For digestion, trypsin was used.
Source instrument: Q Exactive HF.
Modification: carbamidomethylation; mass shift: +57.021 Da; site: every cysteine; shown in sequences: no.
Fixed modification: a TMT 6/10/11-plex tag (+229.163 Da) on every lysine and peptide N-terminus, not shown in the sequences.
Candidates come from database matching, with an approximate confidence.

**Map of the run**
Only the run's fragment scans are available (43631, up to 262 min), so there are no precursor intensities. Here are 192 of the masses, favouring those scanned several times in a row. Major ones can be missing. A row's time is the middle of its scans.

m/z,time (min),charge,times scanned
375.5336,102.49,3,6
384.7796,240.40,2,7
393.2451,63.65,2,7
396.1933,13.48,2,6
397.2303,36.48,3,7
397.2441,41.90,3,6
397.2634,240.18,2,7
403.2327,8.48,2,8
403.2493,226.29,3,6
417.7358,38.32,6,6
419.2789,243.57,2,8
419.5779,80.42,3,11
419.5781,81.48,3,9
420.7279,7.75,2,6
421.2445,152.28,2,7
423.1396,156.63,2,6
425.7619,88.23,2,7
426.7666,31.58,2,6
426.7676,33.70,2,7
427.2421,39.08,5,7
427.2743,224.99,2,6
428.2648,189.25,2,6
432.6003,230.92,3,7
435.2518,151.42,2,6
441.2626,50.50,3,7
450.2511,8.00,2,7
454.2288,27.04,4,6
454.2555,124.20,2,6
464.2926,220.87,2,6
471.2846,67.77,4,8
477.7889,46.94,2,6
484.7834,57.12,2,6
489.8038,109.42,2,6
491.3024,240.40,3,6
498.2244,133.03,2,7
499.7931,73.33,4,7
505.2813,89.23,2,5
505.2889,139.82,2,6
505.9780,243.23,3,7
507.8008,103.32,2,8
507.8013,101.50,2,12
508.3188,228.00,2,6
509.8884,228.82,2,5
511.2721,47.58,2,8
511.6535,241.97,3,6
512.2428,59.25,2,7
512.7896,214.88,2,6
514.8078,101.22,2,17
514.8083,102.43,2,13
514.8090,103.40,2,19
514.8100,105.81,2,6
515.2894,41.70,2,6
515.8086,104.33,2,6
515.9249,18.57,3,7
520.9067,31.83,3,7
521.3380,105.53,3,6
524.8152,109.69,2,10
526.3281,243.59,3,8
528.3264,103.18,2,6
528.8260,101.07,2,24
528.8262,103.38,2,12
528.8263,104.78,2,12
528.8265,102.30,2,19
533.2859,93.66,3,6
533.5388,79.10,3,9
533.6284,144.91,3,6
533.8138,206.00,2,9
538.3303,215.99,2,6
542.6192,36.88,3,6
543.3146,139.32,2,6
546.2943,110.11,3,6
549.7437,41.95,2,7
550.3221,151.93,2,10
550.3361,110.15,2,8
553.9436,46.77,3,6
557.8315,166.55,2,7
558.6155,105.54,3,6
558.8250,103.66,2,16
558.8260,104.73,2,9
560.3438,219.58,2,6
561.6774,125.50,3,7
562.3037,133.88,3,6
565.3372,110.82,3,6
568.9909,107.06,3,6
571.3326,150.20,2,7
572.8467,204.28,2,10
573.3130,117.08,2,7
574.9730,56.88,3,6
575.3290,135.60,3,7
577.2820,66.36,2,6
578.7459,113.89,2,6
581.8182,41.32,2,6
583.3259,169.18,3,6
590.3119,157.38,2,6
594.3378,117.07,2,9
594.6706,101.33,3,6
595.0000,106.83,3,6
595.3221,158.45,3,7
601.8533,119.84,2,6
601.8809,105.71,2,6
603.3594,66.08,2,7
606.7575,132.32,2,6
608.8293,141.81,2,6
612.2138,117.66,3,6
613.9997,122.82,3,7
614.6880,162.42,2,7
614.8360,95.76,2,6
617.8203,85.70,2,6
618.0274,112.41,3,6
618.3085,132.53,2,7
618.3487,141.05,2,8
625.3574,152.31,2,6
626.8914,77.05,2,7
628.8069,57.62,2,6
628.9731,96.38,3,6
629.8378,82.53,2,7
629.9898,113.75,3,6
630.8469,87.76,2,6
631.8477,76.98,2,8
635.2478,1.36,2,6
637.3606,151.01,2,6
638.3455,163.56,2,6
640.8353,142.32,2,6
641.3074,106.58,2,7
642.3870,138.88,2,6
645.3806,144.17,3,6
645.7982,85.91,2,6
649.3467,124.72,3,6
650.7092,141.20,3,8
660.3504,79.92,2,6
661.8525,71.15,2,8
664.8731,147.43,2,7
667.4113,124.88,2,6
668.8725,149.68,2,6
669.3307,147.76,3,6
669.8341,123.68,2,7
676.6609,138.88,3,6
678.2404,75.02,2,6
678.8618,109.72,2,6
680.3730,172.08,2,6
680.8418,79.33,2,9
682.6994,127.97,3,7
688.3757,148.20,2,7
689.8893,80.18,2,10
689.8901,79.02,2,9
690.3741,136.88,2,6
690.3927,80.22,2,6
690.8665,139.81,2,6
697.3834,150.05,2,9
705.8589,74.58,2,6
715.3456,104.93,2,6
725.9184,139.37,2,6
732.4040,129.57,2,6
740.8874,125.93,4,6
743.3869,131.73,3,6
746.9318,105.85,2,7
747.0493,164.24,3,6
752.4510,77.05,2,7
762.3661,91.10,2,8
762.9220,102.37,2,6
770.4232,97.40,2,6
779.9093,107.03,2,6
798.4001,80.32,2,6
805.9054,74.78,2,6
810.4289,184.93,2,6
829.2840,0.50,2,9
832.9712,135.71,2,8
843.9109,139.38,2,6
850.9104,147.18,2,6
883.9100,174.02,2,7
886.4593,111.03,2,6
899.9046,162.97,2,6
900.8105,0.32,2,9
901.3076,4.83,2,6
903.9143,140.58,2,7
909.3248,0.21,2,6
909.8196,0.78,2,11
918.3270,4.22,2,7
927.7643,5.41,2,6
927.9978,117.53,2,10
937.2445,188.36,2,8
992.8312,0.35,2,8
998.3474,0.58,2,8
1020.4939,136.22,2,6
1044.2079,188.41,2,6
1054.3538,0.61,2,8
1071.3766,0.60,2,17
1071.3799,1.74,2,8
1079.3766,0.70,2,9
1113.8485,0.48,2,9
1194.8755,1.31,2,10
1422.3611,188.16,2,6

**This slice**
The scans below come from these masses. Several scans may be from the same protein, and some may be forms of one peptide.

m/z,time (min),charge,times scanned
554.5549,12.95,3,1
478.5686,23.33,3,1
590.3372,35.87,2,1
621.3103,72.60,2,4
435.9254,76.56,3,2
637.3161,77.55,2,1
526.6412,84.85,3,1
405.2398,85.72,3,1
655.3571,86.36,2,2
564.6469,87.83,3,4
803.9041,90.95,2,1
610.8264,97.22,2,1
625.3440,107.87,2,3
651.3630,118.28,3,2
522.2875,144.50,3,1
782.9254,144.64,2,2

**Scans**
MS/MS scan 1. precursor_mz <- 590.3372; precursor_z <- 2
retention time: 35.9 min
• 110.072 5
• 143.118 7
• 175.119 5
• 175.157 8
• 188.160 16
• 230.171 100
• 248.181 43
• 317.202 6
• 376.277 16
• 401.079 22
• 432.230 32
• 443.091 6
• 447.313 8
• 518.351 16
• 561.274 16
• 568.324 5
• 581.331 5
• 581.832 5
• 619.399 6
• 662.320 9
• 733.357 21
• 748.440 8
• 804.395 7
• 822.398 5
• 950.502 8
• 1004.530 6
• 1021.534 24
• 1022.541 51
Ions assigned:
230.171	intact tag
317.202	b1
376.277	y1
432.230	b2
447.313	y2
518.351	y3
561.274	b3
581.331	precursor-H2O^2
581.832	precursor-H2O^2 isotope
619.399	y4
662.320	b4
733.357	b5
748.440	y5
804.395	b6
Likeliest peptide: SDETAAK (confidence 99%)

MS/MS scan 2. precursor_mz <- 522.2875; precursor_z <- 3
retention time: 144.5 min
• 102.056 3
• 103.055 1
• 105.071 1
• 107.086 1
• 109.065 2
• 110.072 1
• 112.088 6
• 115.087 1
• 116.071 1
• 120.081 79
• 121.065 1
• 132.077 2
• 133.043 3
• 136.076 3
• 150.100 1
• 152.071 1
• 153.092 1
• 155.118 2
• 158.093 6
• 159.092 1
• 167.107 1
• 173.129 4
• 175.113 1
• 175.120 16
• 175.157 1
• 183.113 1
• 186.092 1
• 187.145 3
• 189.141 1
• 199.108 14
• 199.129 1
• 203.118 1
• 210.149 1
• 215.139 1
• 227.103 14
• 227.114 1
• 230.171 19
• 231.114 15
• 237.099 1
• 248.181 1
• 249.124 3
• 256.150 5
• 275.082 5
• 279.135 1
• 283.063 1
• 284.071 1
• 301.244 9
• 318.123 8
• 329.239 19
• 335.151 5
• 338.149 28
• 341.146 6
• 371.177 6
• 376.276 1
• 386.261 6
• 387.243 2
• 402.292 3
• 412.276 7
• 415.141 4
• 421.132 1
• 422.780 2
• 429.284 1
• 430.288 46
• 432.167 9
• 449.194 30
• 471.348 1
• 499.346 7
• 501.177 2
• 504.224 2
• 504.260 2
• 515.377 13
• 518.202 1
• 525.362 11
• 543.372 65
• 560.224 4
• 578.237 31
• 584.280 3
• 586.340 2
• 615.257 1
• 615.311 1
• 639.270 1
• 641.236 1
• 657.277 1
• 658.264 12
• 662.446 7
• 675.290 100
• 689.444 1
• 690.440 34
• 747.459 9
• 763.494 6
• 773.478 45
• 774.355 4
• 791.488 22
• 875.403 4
Ions assigned:
102.056	imm(E)
112.088	imm(R-NH3)
120.081	imm(F)
133.043	imm(C(cam))
158.093	y1-NH3
175.120	y1
187.145	int TI-CO
199.108	int PE-CO
215.139	int TI
227.103	int PE
230.171	intact tag
231.114	int FT-H2O
249.124	int FT
275.082	int NC
301.244	a1
318.123	y2-NH3
329.239	b1
335.151	y2
338.149	y5^2
341.146	int PEN
402.292	a2
412.276	b2-H2O
430.288	b2
432.167	y3-NH3
449.194	y3
501.177	int PENC
515.377	a3
525.362	b3-H2O
543.372	b3
560.224	y4-H2O
578.237	y4
657.277	y5-H2O
658.264	y5-NH3
662.446	a4
675.290	y5
690.440	b4
763.494	a5
773.478	b5-H2O
774.355	y6
791.488	b5
875.403	y7
Likeliest peptide: VTIFTVPENCR (confidence 99%)

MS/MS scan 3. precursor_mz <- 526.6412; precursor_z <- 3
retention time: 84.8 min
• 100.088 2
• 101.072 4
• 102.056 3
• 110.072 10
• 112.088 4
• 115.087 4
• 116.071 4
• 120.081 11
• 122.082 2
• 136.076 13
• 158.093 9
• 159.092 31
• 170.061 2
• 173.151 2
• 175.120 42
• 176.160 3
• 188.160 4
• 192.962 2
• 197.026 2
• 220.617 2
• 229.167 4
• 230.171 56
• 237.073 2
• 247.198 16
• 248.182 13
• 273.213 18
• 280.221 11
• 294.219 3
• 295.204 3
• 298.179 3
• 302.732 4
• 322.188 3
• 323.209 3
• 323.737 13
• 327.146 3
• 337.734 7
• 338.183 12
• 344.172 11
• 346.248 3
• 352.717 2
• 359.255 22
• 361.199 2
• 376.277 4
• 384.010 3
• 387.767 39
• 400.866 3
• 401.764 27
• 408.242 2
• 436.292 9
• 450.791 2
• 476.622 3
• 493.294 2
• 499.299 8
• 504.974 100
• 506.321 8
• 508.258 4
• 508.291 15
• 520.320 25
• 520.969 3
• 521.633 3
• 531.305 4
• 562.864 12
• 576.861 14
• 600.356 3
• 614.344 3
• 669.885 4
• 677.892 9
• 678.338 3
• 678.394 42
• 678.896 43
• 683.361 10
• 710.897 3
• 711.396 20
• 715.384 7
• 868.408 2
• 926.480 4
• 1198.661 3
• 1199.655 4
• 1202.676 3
Ions assigned:
101.072	imm(Q)
112.088	imm(R-NH3)
158.093	y1-NH3
159.092	imm(W)
175.120	y1
230.171	intact tag
294.219	b1^2
337.734	b2^2
344.172	y2-NH3
361.199	y2
401.764	b3^2
504.974	precursor-CH4SO^3
531.305	y4
614.344	y5-CH4SO
678.338	y5
711.396	y6-CH4SO
926.480	y8-CH4SO
Likeliest peptide: KSQPM[Oxidation]GLWR isolated at M+1 (confidence 99%)

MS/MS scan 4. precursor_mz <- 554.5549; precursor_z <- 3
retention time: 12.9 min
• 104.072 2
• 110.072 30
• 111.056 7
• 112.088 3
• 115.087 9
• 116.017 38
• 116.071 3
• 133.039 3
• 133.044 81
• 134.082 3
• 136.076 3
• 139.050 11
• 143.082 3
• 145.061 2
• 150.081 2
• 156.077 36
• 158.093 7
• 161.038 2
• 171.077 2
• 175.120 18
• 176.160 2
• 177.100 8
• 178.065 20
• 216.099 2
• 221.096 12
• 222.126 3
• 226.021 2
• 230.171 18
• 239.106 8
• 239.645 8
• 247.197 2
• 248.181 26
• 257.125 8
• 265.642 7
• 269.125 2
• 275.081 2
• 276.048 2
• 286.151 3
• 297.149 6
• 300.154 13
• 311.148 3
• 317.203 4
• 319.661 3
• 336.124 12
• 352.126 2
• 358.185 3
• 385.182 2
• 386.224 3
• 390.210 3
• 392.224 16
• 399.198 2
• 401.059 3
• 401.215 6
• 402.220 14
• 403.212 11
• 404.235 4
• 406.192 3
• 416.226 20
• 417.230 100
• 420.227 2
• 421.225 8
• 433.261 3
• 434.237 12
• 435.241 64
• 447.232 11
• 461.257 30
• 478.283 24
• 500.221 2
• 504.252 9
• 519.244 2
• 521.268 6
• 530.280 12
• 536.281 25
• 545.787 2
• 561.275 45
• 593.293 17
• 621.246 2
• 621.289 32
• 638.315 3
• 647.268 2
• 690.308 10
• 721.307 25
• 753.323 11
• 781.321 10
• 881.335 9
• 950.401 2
Ions assigned:
112.088	imm(R-NH3)
133.044	imm(C(cam))
158.093	y1-NH3
175.120	y1
230.171	intact tag
275.081	int CGG
286.151	y2-NH3
317.203	b1
386.224	b2-H2O
390.210	y3
404.235	b2
433.261	a3
447.232	y4
461.257	b3
504.252	y5
561.275	y6
593.293	a4
621.289	b4
721.307	y7
753.323	a5
781.321	b5
881.335	y8
Likeliest peptide: SSGCCCCGGGSQR (confidence 99%)

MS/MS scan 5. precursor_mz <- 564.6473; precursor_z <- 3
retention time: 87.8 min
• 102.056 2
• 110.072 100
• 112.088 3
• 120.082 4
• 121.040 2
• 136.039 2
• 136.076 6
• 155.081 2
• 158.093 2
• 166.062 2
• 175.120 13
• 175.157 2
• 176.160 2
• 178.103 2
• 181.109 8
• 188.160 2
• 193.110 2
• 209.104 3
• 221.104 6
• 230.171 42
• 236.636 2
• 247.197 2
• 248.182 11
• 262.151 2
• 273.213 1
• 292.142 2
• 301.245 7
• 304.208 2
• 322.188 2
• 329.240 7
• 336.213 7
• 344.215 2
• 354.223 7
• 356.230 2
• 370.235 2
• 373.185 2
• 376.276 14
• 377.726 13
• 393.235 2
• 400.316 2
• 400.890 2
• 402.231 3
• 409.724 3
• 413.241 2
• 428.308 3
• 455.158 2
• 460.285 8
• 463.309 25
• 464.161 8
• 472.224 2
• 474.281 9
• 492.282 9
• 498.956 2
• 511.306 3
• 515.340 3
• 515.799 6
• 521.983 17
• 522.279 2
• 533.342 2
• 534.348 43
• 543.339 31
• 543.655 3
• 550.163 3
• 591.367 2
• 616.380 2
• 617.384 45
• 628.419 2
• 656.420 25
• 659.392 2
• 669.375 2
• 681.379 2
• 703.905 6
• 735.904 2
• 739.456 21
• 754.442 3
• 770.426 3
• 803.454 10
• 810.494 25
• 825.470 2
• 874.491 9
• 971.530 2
Ions assigned:
110.072	imm(H)
181.109	int AH-CO
209.104	int AH
230.171	intact tag
301.245	a1
329.240	b1
376.276	y1
377.726	y5-CH4SO^2
400.316	a2
409.724	y5^2
428.308	b2
463.309	y2
515.340	a3
534.348	y3
543.339	b3
617.384	y4-CH4SO
656.420	b4
681.379	y4
739.456	b5-CH4SO
754.442	y5-CH4SO
803.454	b5
810.494	b6-CH4SO
874.491	b6
Likeliest peptide: VVDLM[Oxidation]AHM[Oxidation]ASK (confidence 99%)

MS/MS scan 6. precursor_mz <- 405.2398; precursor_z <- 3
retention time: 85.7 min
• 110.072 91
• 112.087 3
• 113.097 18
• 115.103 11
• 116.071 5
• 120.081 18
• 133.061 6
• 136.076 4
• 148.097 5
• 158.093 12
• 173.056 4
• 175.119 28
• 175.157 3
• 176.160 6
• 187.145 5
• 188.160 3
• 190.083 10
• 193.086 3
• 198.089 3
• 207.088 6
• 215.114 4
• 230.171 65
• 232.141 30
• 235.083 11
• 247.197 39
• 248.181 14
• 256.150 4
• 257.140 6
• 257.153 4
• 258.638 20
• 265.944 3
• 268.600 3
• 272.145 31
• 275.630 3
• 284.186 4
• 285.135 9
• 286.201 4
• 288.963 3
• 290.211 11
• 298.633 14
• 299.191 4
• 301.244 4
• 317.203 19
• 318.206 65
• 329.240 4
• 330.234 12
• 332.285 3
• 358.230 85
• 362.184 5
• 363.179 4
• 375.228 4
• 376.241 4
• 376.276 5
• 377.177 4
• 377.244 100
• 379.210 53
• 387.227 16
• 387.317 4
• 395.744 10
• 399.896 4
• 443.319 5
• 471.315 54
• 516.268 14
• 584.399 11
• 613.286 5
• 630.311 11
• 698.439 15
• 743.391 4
Ions assigned:
110.072	imm(H)
112.087	imm(R-NH3)
120.081	imm(F)
158.093	y1-NH3
175.119	y1
215.114	y2-NH3
230.171	intact tag
232.141	y2
257.140	int HF-CO
258.638	y4^2
285.135	int HF
330.234	a1
358.230	b1
362.184	y3-NH3
379.210	y3
443.319	a2
471.315	b2
516.268	y4
584.399	b3
613.286	y5-NH3
630.311	y5
698.439	b4
743.391	y6
Likeliest peptide: QLLNHFGR (confidence 99%)

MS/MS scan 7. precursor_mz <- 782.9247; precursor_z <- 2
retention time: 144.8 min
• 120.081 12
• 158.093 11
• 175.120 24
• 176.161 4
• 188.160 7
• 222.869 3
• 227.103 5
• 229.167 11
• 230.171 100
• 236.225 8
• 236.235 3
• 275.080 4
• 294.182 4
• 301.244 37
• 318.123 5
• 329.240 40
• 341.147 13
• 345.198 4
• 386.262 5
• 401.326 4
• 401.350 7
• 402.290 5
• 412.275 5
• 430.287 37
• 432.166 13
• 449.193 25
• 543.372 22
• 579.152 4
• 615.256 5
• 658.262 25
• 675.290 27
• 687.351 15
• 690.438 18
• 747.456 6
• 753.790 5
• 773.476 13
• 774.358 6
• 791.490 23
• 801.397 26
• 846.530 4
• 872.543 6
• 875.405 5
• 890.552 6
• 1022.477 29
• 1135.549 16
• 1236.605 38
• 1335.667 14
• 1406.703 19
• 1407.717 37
The same neutral mass as scan 2, at another charge and at about the same time. Recurring here: that scan's b3, b4, b5, y1, y3, y5, y6 and y7.
Ions assigned:
120.081	imm(F)
158.093	y1-NH3
175.120	y1
227.103	int PE
230.171	intact tag
275.080	int NC
301.244	a1
318.123	y2-NH3
329.240	b1
341.147	int PEN
402.290	a2
412.275	b2-H2O
430.287	b2
432.166	y3-NH3
449.193	y3
543.372	b3
658.262	y5-NH3
675.290	y5
690.438	b4
773.476	b5-H2O
774.358	y6
791.490	b5
872.543	b6-H2O
875.405	y7
890.552	b6
1022.477	y8
1135.549	y9
1236.605	y10
Likeliest peptide: VTIFTVPENCR (confidence 99%)

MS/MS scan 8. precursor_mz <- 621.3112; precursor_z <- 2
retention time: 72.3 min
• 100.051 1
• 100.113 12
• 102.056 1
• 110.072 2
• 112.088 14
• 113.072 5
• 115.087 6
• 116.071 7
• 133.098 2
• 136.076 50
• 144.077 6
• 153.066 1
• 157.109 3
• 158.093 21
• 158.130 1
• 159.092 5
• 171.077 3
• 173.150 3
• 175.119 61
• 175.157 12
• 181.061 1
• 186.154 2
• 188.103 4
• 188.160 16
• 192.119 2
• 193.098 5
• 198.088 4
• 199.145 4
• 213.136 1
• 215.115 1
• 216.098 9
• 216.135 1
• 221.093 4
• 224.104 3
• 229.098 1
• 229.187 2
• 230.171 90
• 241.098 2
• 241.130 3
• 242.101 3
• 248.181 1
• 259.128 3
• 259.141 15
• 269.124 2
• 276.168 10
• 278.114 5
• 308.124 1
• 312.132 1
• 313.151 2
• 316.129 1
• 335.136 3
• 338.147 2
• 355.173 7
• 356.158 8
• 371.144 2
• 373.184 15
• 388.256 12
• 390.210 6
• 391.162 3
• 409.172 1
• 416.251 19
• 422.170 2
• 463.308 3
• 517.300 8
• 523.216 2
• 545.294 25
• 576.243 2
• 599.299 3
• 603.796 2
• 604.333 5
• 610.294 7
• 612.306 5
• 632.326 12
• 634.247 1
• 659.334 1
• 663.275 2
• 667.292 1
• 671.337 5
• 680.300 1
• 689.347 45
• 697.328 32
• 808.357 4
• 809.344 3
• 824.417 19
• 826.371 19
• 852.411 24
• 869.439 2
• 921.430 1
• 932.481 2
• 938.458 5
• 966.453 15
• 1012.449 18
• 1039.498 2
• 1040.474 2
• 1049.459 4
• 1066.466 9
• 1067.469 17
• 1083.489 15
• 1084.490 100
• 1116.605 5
Ions assigned:
102.056	imm(E)
112.088	imm(R-NH3)
136.076	imm(Y)
157.109	y1-H2O
158.093	y1-NH3
159.092	imm(W)
175.119	y1
188.103	int NT-CO
193.098	int GY-CO
198.088	int NT-H2O
216.098	int NT
221.093	int GY
230.171	intact tag
259.141	y2-NH3
276.168	y2
278.114	int YN
308.124	int SGY
335.136	int GYN
373.184	y3-NH3
388.256	a1
390.210	y3
416.251	b1
422.170	int SGYN
517.300	a2
545.294	b2
604.333	a3
610.294	y5
612.306	precursor-H2O^2
632.326	b3
671.337	b4-H2O
680.300	y6-NH3
689.347	b4
697.328	y6
808.357	y7-H2O
809.344	y7-NH3
824.417	a5
826.371	y7
852.411	b5
938.458	a6
966.453	b6
Likeliest peptide: WESGYNTR (confidence 99%)

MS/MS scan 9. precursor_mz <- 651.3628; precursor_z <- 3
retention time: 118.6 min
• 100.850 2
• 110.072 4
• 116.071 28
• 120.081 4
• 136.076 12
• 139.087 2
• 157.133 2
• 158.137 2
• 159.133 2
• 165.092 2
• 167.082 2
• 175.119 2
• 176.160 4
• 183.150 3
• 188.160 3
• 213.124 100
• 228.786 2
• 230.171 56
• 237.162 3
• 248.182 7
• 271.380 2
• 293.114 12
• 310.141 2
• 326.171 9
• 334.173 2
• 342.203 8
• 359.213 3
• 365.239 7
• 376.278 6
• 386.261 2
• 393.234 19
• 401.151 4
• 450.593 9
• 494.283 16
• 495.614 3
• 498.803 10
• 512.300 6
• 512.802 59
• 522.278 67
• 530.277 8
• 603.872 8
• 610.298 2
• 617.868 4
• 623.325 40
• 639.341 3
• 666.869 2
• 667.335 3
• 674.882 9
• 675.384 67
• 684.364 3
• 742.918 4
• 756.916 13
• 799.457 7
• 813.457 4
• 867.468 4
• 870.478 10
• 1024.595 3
Ions assigned:
110.072	imm(H)
116.071	y1
136.076	imm(Y)
213.124	y2
230.171	intact tag
310.141	y3-NH3
326.171	int PID
334.173	b4^2
359.213	b1
512.802	b5^2
530.277	b3
617.868	b7^2
639.341	a4
666.869	b8-NH3^2
667.335	b4
675.384	b8^2
756.916	b9^2
813.457	b10^2
870.478	b11^2
1024.595	b5
Likeliest peptide: EGNHKPIDYLNPP (confidence 99%)

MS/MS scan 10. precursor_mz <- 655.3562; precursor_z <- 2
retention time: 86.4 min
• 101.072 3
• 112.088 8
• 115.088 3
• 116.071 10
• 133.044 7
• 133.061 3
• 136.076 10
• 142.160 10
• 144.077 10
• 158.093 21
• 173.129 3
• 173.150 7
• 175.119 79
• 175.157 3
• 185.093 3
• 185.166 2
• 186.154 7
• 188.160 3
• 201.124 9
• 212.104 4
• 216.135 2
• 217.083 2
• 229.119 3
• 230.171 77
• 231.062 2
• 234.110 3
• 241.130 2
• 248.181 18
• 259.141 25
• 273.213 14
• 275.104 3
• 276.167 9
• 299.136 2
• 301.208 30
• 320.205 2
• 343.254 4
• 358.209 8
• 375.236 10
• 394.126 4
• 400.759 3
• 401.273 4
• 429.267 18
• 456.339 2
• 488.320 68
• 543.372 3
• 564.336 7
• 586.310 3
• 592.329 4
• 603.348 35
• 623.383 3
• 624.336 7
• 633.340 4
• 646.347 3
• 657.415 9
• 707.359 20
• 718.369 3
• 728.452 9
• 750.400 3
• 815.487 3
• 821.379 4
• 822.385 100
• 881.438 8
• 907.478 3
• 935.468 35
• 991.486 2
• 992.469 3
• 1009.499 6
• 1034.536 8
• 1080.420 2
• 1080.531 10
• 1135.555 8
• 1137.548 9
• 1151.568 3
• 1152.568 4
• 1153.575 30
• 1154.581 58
Ions assigned:
101.072	imm(Q)
112.088	imm(R-NH3)
136.076	imm(Y)
158.093	y1-NH3
173.129	int VT-CO
175.119	y1
201.124	int VT
229.119	int DI
230.171	intact tag
231.062	int DD
259.141	y2-NH3
273.213	a1
276.167	y2
301.208	b1
358.209	y3-NH3
375.236	y3
394.126	int YDD
401.273	a2
429.267	b2
488.320	y4
564.336	a3
592.329	b3
603.348	y5
646.347	precursor-H2O^2
707.359	b4
718.369	y6
822.385	b5
881.438	y7
907.478	a6
935.468	b6
991.486	y8-H2O
992.469	y8-NH3
1009.499	y8
1034.536	b7
Likeliest peptide: AQYDDIVTR (confidence 99%)

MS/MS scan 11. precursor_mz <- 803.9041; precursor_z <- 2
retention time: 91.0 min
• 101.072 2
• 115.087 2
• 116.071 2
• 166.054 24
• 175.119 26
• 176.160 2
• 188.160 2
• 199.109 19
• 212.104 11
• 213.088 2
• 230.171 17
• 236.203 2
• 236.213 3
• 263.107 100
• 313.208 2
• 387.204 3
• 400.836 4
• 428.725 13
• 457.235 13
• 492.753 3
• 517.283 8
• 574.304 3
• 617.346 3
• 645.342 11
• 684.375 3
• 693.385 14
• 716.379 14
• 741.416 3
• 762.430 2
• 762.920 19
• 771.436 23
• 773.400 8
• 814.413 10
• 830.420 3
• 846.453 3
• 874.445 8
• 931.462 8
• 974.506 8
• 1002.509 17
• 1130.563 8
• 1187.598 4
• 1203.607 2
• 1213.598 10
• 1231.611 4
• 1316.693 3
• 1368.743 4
Ions assigned:
101.072	imm(Q)
166.054	y1
199.109	y2-CH4SO
230.171	intact tag
263.107	y2
517.283	b3
574.304	b4
617.346	a5
645.342	b5
716.379	b6
773.400	b7
846.453	a8
874.445	b8
931.462	b9
974.506	a10
1002.509	b10
1130.563	b11
1213.598	b12-H2O
1231.611	b12
Likeliest peptide: GTEGAAGTGAQTLPM[Oxidation] (confidence 85%); GTEGAAGTGAQTLP[Oxidation]M (confidence 10%)
Positional isomers that this scan does not fully resolve.

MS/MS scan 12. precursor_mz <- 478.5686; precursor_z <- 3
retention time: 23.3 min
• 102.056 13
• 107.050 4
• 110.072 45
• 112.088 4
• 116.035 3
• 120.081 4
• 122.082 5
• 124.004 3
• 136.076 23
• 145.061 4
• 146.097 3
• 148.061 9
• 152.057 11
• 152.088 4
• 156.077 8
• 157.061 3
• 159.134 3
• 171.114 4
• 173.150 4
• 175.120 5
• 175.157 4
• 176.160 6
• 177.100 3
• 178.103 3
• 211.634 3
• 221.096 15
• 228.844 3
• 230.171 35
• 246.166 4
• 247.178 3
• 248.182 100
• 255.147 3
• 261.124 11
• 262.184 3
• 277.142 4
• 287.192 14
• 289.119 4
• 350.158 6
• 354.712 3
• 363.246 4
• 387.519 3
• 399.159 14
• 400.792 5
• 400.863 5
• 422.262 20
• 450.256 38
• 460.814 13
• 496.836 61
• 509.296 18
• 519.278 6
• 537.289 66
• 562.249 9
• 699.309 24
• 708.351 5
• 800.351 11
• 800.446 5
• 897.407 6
Ions assigned:
102.056	imm(E)
110.072	imm(H)
112.088	imm(R-NH3)
136.076	imm(Y)
148.061	y1
230.171	intact tag
287.192	b1
350.158	y5^2
422.262	a2
450.256	b2
509.296	a3
519.278	b3-H2O
537.289	b3
562.249	y4
699.309	y5
800.351	y6
897.407	y7
Likeliest peptide: GYSPTHREEE (confidence 99%)

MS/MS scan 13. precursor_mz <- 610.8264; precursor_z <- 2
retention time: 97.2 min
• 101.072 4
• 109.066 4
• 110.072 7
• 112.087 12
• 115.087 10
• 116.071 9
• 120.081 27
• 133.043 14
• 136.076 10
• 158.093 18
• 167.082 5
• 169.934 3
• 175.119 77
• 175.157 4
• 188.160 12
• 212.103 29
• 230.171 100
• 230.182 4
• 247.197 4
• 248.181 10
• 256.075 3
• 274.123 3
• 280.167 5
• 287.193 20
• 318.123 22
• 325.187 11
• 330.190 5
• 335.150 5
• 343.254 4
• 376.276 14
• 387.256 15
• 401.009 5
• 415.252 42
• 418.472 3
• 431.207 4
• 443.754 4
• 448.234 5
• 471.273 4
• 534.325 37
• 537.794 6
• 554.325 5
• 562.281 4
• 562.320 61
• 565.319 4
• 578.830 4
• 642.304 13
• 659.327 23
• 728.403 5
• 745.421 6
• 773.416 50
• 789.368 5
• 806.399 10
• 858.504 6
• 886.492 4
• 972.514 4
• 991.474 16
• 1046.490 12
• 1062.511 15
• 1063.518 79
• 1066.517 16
Ions assigned:
101.072	imm(Q)
112.087	imm(R-NH3)
120.081	imm(F)
133.043	imm(C(cam))
158.093	y1-NH3
175.119	y1
212.103	int PN
230.171	intact tag
274.123	int LC
287.193	b1
318.123	y2-NH3
325.187	int PNL
335.150	y2
387.256	a2
415.252	b2
431.207	y3-NH3
448.234	y3
534.325	a3
562.281	y4
562.320	b3
642.304	y5-NH3
659.327	y5
745.421	a5
773.416	b5
789.368	y6-NH3
806.399	y6
858.504	a6
886.492	b6
Likeliest peptide: GQFPNLCR (confidence 99%)

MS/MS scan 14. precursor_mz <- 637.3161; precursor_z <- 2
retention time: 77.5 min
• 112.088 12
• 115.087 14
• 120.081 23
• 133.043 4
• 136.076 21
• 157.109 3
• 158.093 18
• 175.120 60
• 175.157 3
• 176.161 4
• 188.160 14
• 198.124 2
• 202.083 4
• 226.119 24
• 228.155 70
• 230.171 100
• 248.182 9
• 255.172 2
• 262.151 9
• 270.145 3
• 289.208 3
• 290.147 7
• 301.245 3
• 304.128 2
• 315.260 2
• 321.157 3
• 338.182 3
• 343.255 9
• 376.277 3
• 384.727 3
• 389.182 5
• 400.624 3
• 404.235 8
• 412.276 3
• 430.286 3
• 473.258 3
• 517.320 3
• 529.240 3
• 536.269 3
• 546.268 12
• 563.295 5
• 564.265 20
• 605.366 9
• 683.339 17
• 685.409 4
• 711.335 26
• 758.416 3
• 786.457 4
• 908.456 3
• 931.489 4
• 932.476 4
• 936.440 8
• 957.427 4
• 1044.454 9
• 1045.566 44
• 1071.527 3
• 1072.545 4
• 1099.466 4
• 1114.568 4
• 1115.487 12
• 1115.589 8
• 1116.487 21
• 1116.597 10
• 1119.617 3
Ions assigned:
112.088	imm(R-NH3)
120.081	imm(F)
133.043	imm(C(cam))
136.076	imm(Y)
157.109	y1-H2O
158.093	y1-NH3
175.120	y1
230.171	intact tag
289.208	a1
321.157	y2-NH3
338.182	y2
389.182	int PQY
404.235	b2
536.269	a3
546.268	y4-NH3
563.295	y4
564.265	b3
683.339	a4
711.335	b4
908.456	a6
936.440	b6
957.427	y7
Likeliest peptide: SSCFPQYR (confidence 99%)

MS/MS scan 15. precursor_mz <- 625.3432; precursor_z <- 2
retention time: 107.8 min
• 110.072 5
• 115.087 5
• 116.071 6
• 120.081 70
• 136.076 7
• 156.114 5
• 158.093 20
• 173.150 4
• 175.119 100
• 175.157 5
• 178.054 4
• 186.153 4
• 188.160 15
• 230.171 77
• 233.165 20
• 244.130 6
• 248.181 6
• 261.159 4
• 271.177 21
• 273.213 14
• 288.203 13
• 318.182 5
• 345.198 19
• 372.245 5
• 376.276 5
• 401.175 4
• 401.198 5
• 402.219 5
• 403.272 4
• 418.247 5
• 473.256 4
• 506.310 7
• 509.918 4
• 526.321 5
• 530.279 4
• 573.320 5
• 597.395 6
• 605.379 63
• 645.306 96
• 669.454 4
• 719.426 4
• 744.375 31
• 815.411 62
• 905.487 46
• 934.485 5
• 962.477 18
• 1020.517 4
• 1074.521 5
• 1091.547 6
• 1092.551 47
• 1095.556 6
Ions assigned:
120.081	imm(F)
158.093	y1-NH3
175.119	y1
230.171	intact tag
233.165	int FI-CO
261.159	int FI
271.177	y2-NH3
288.203	y2
318.182	int VAF
345.198	b1
402.219	b2
418.247	y3-NH3
473.256	b3
506.310	y4
530.279	b4
605.379	y5
645.306	b5
744.375	b6
815.411	b7
905.487	y9
934.485	a8
962.477	b8
Likeliest peptide: DGAGDVAFIR (confidence 99%)

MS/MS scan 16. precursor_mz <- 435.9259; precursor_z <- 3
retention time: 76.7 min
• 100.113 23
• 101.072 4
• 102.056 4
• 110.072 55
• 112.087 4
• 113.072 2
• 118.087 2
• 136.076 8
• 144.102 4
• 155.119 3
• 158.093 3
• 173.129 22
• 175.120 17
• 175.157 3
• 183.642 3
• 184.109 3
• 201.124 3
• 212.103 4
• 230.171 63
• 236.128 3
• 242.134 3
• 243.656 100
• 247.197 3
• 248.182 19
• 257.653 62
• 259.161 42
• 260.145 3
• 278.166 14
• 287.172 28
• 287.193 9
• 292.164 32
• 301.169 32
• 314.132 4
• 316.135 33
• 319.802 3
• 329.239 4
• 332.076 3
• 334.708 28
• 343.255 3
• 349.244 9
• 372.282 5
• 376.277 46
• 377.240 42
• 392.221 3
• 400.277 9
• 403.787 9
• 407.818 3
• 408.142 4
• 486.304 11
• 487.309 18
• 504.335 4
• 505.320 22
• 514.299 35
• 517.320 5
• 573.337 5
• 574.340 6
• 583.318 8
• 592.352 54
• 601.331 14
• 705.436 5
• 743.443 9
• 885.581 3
Ions assigned:
102.056	imm(E)
110.072	imm(H)
173.129	int SL-CO
201.124	int SL
230.171	intact tag
257.653	b2^2
292.164	b3-H2O^2
301.169	b3^2
349.244	a1
376.277	y1
377.240	b1
392.221	b5-H2O^2
486.304	a2
487.309	y2-H2O
505.320	y2
514.299	b2
573.337	a3
574.340	y3-H2O
583.318	b3-H2O
592.352	y3
601.331	b3
705.436	y4
Likeliest peptide: FHSLSEK (confidence 99%)

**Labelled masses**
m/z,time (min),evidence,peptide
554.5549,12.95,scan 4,SSGCCCCGGGSQR
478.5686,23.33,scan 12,GYSPTHREEE
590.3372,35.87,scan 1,SDETAAK
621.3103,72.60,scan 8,WESGYNTR
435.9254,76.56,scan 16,FHSLSEK
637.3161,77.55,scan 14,SSCFPQYR
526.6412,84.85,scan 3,KSQPM[Oxidation]GLWR isolated at M+1
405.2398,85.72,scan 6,QLLNHFGR
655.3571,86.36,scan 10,AQYDDIVTR
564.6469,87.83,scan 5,VVDLM[Oxidation]AHM[Oxidation]ASK
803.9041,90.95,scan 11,GTEGAAGTGAQTLPM[Oxidation] (site uncertain)
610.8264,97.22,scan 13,GQFPNLCR
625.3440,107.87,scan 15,DGAGDVAFIR
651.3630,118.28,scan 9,EGNHKPIDYLNPP
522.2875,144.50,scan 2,VTIFTVPENCR
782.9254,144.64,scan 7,VTIFTVPENCR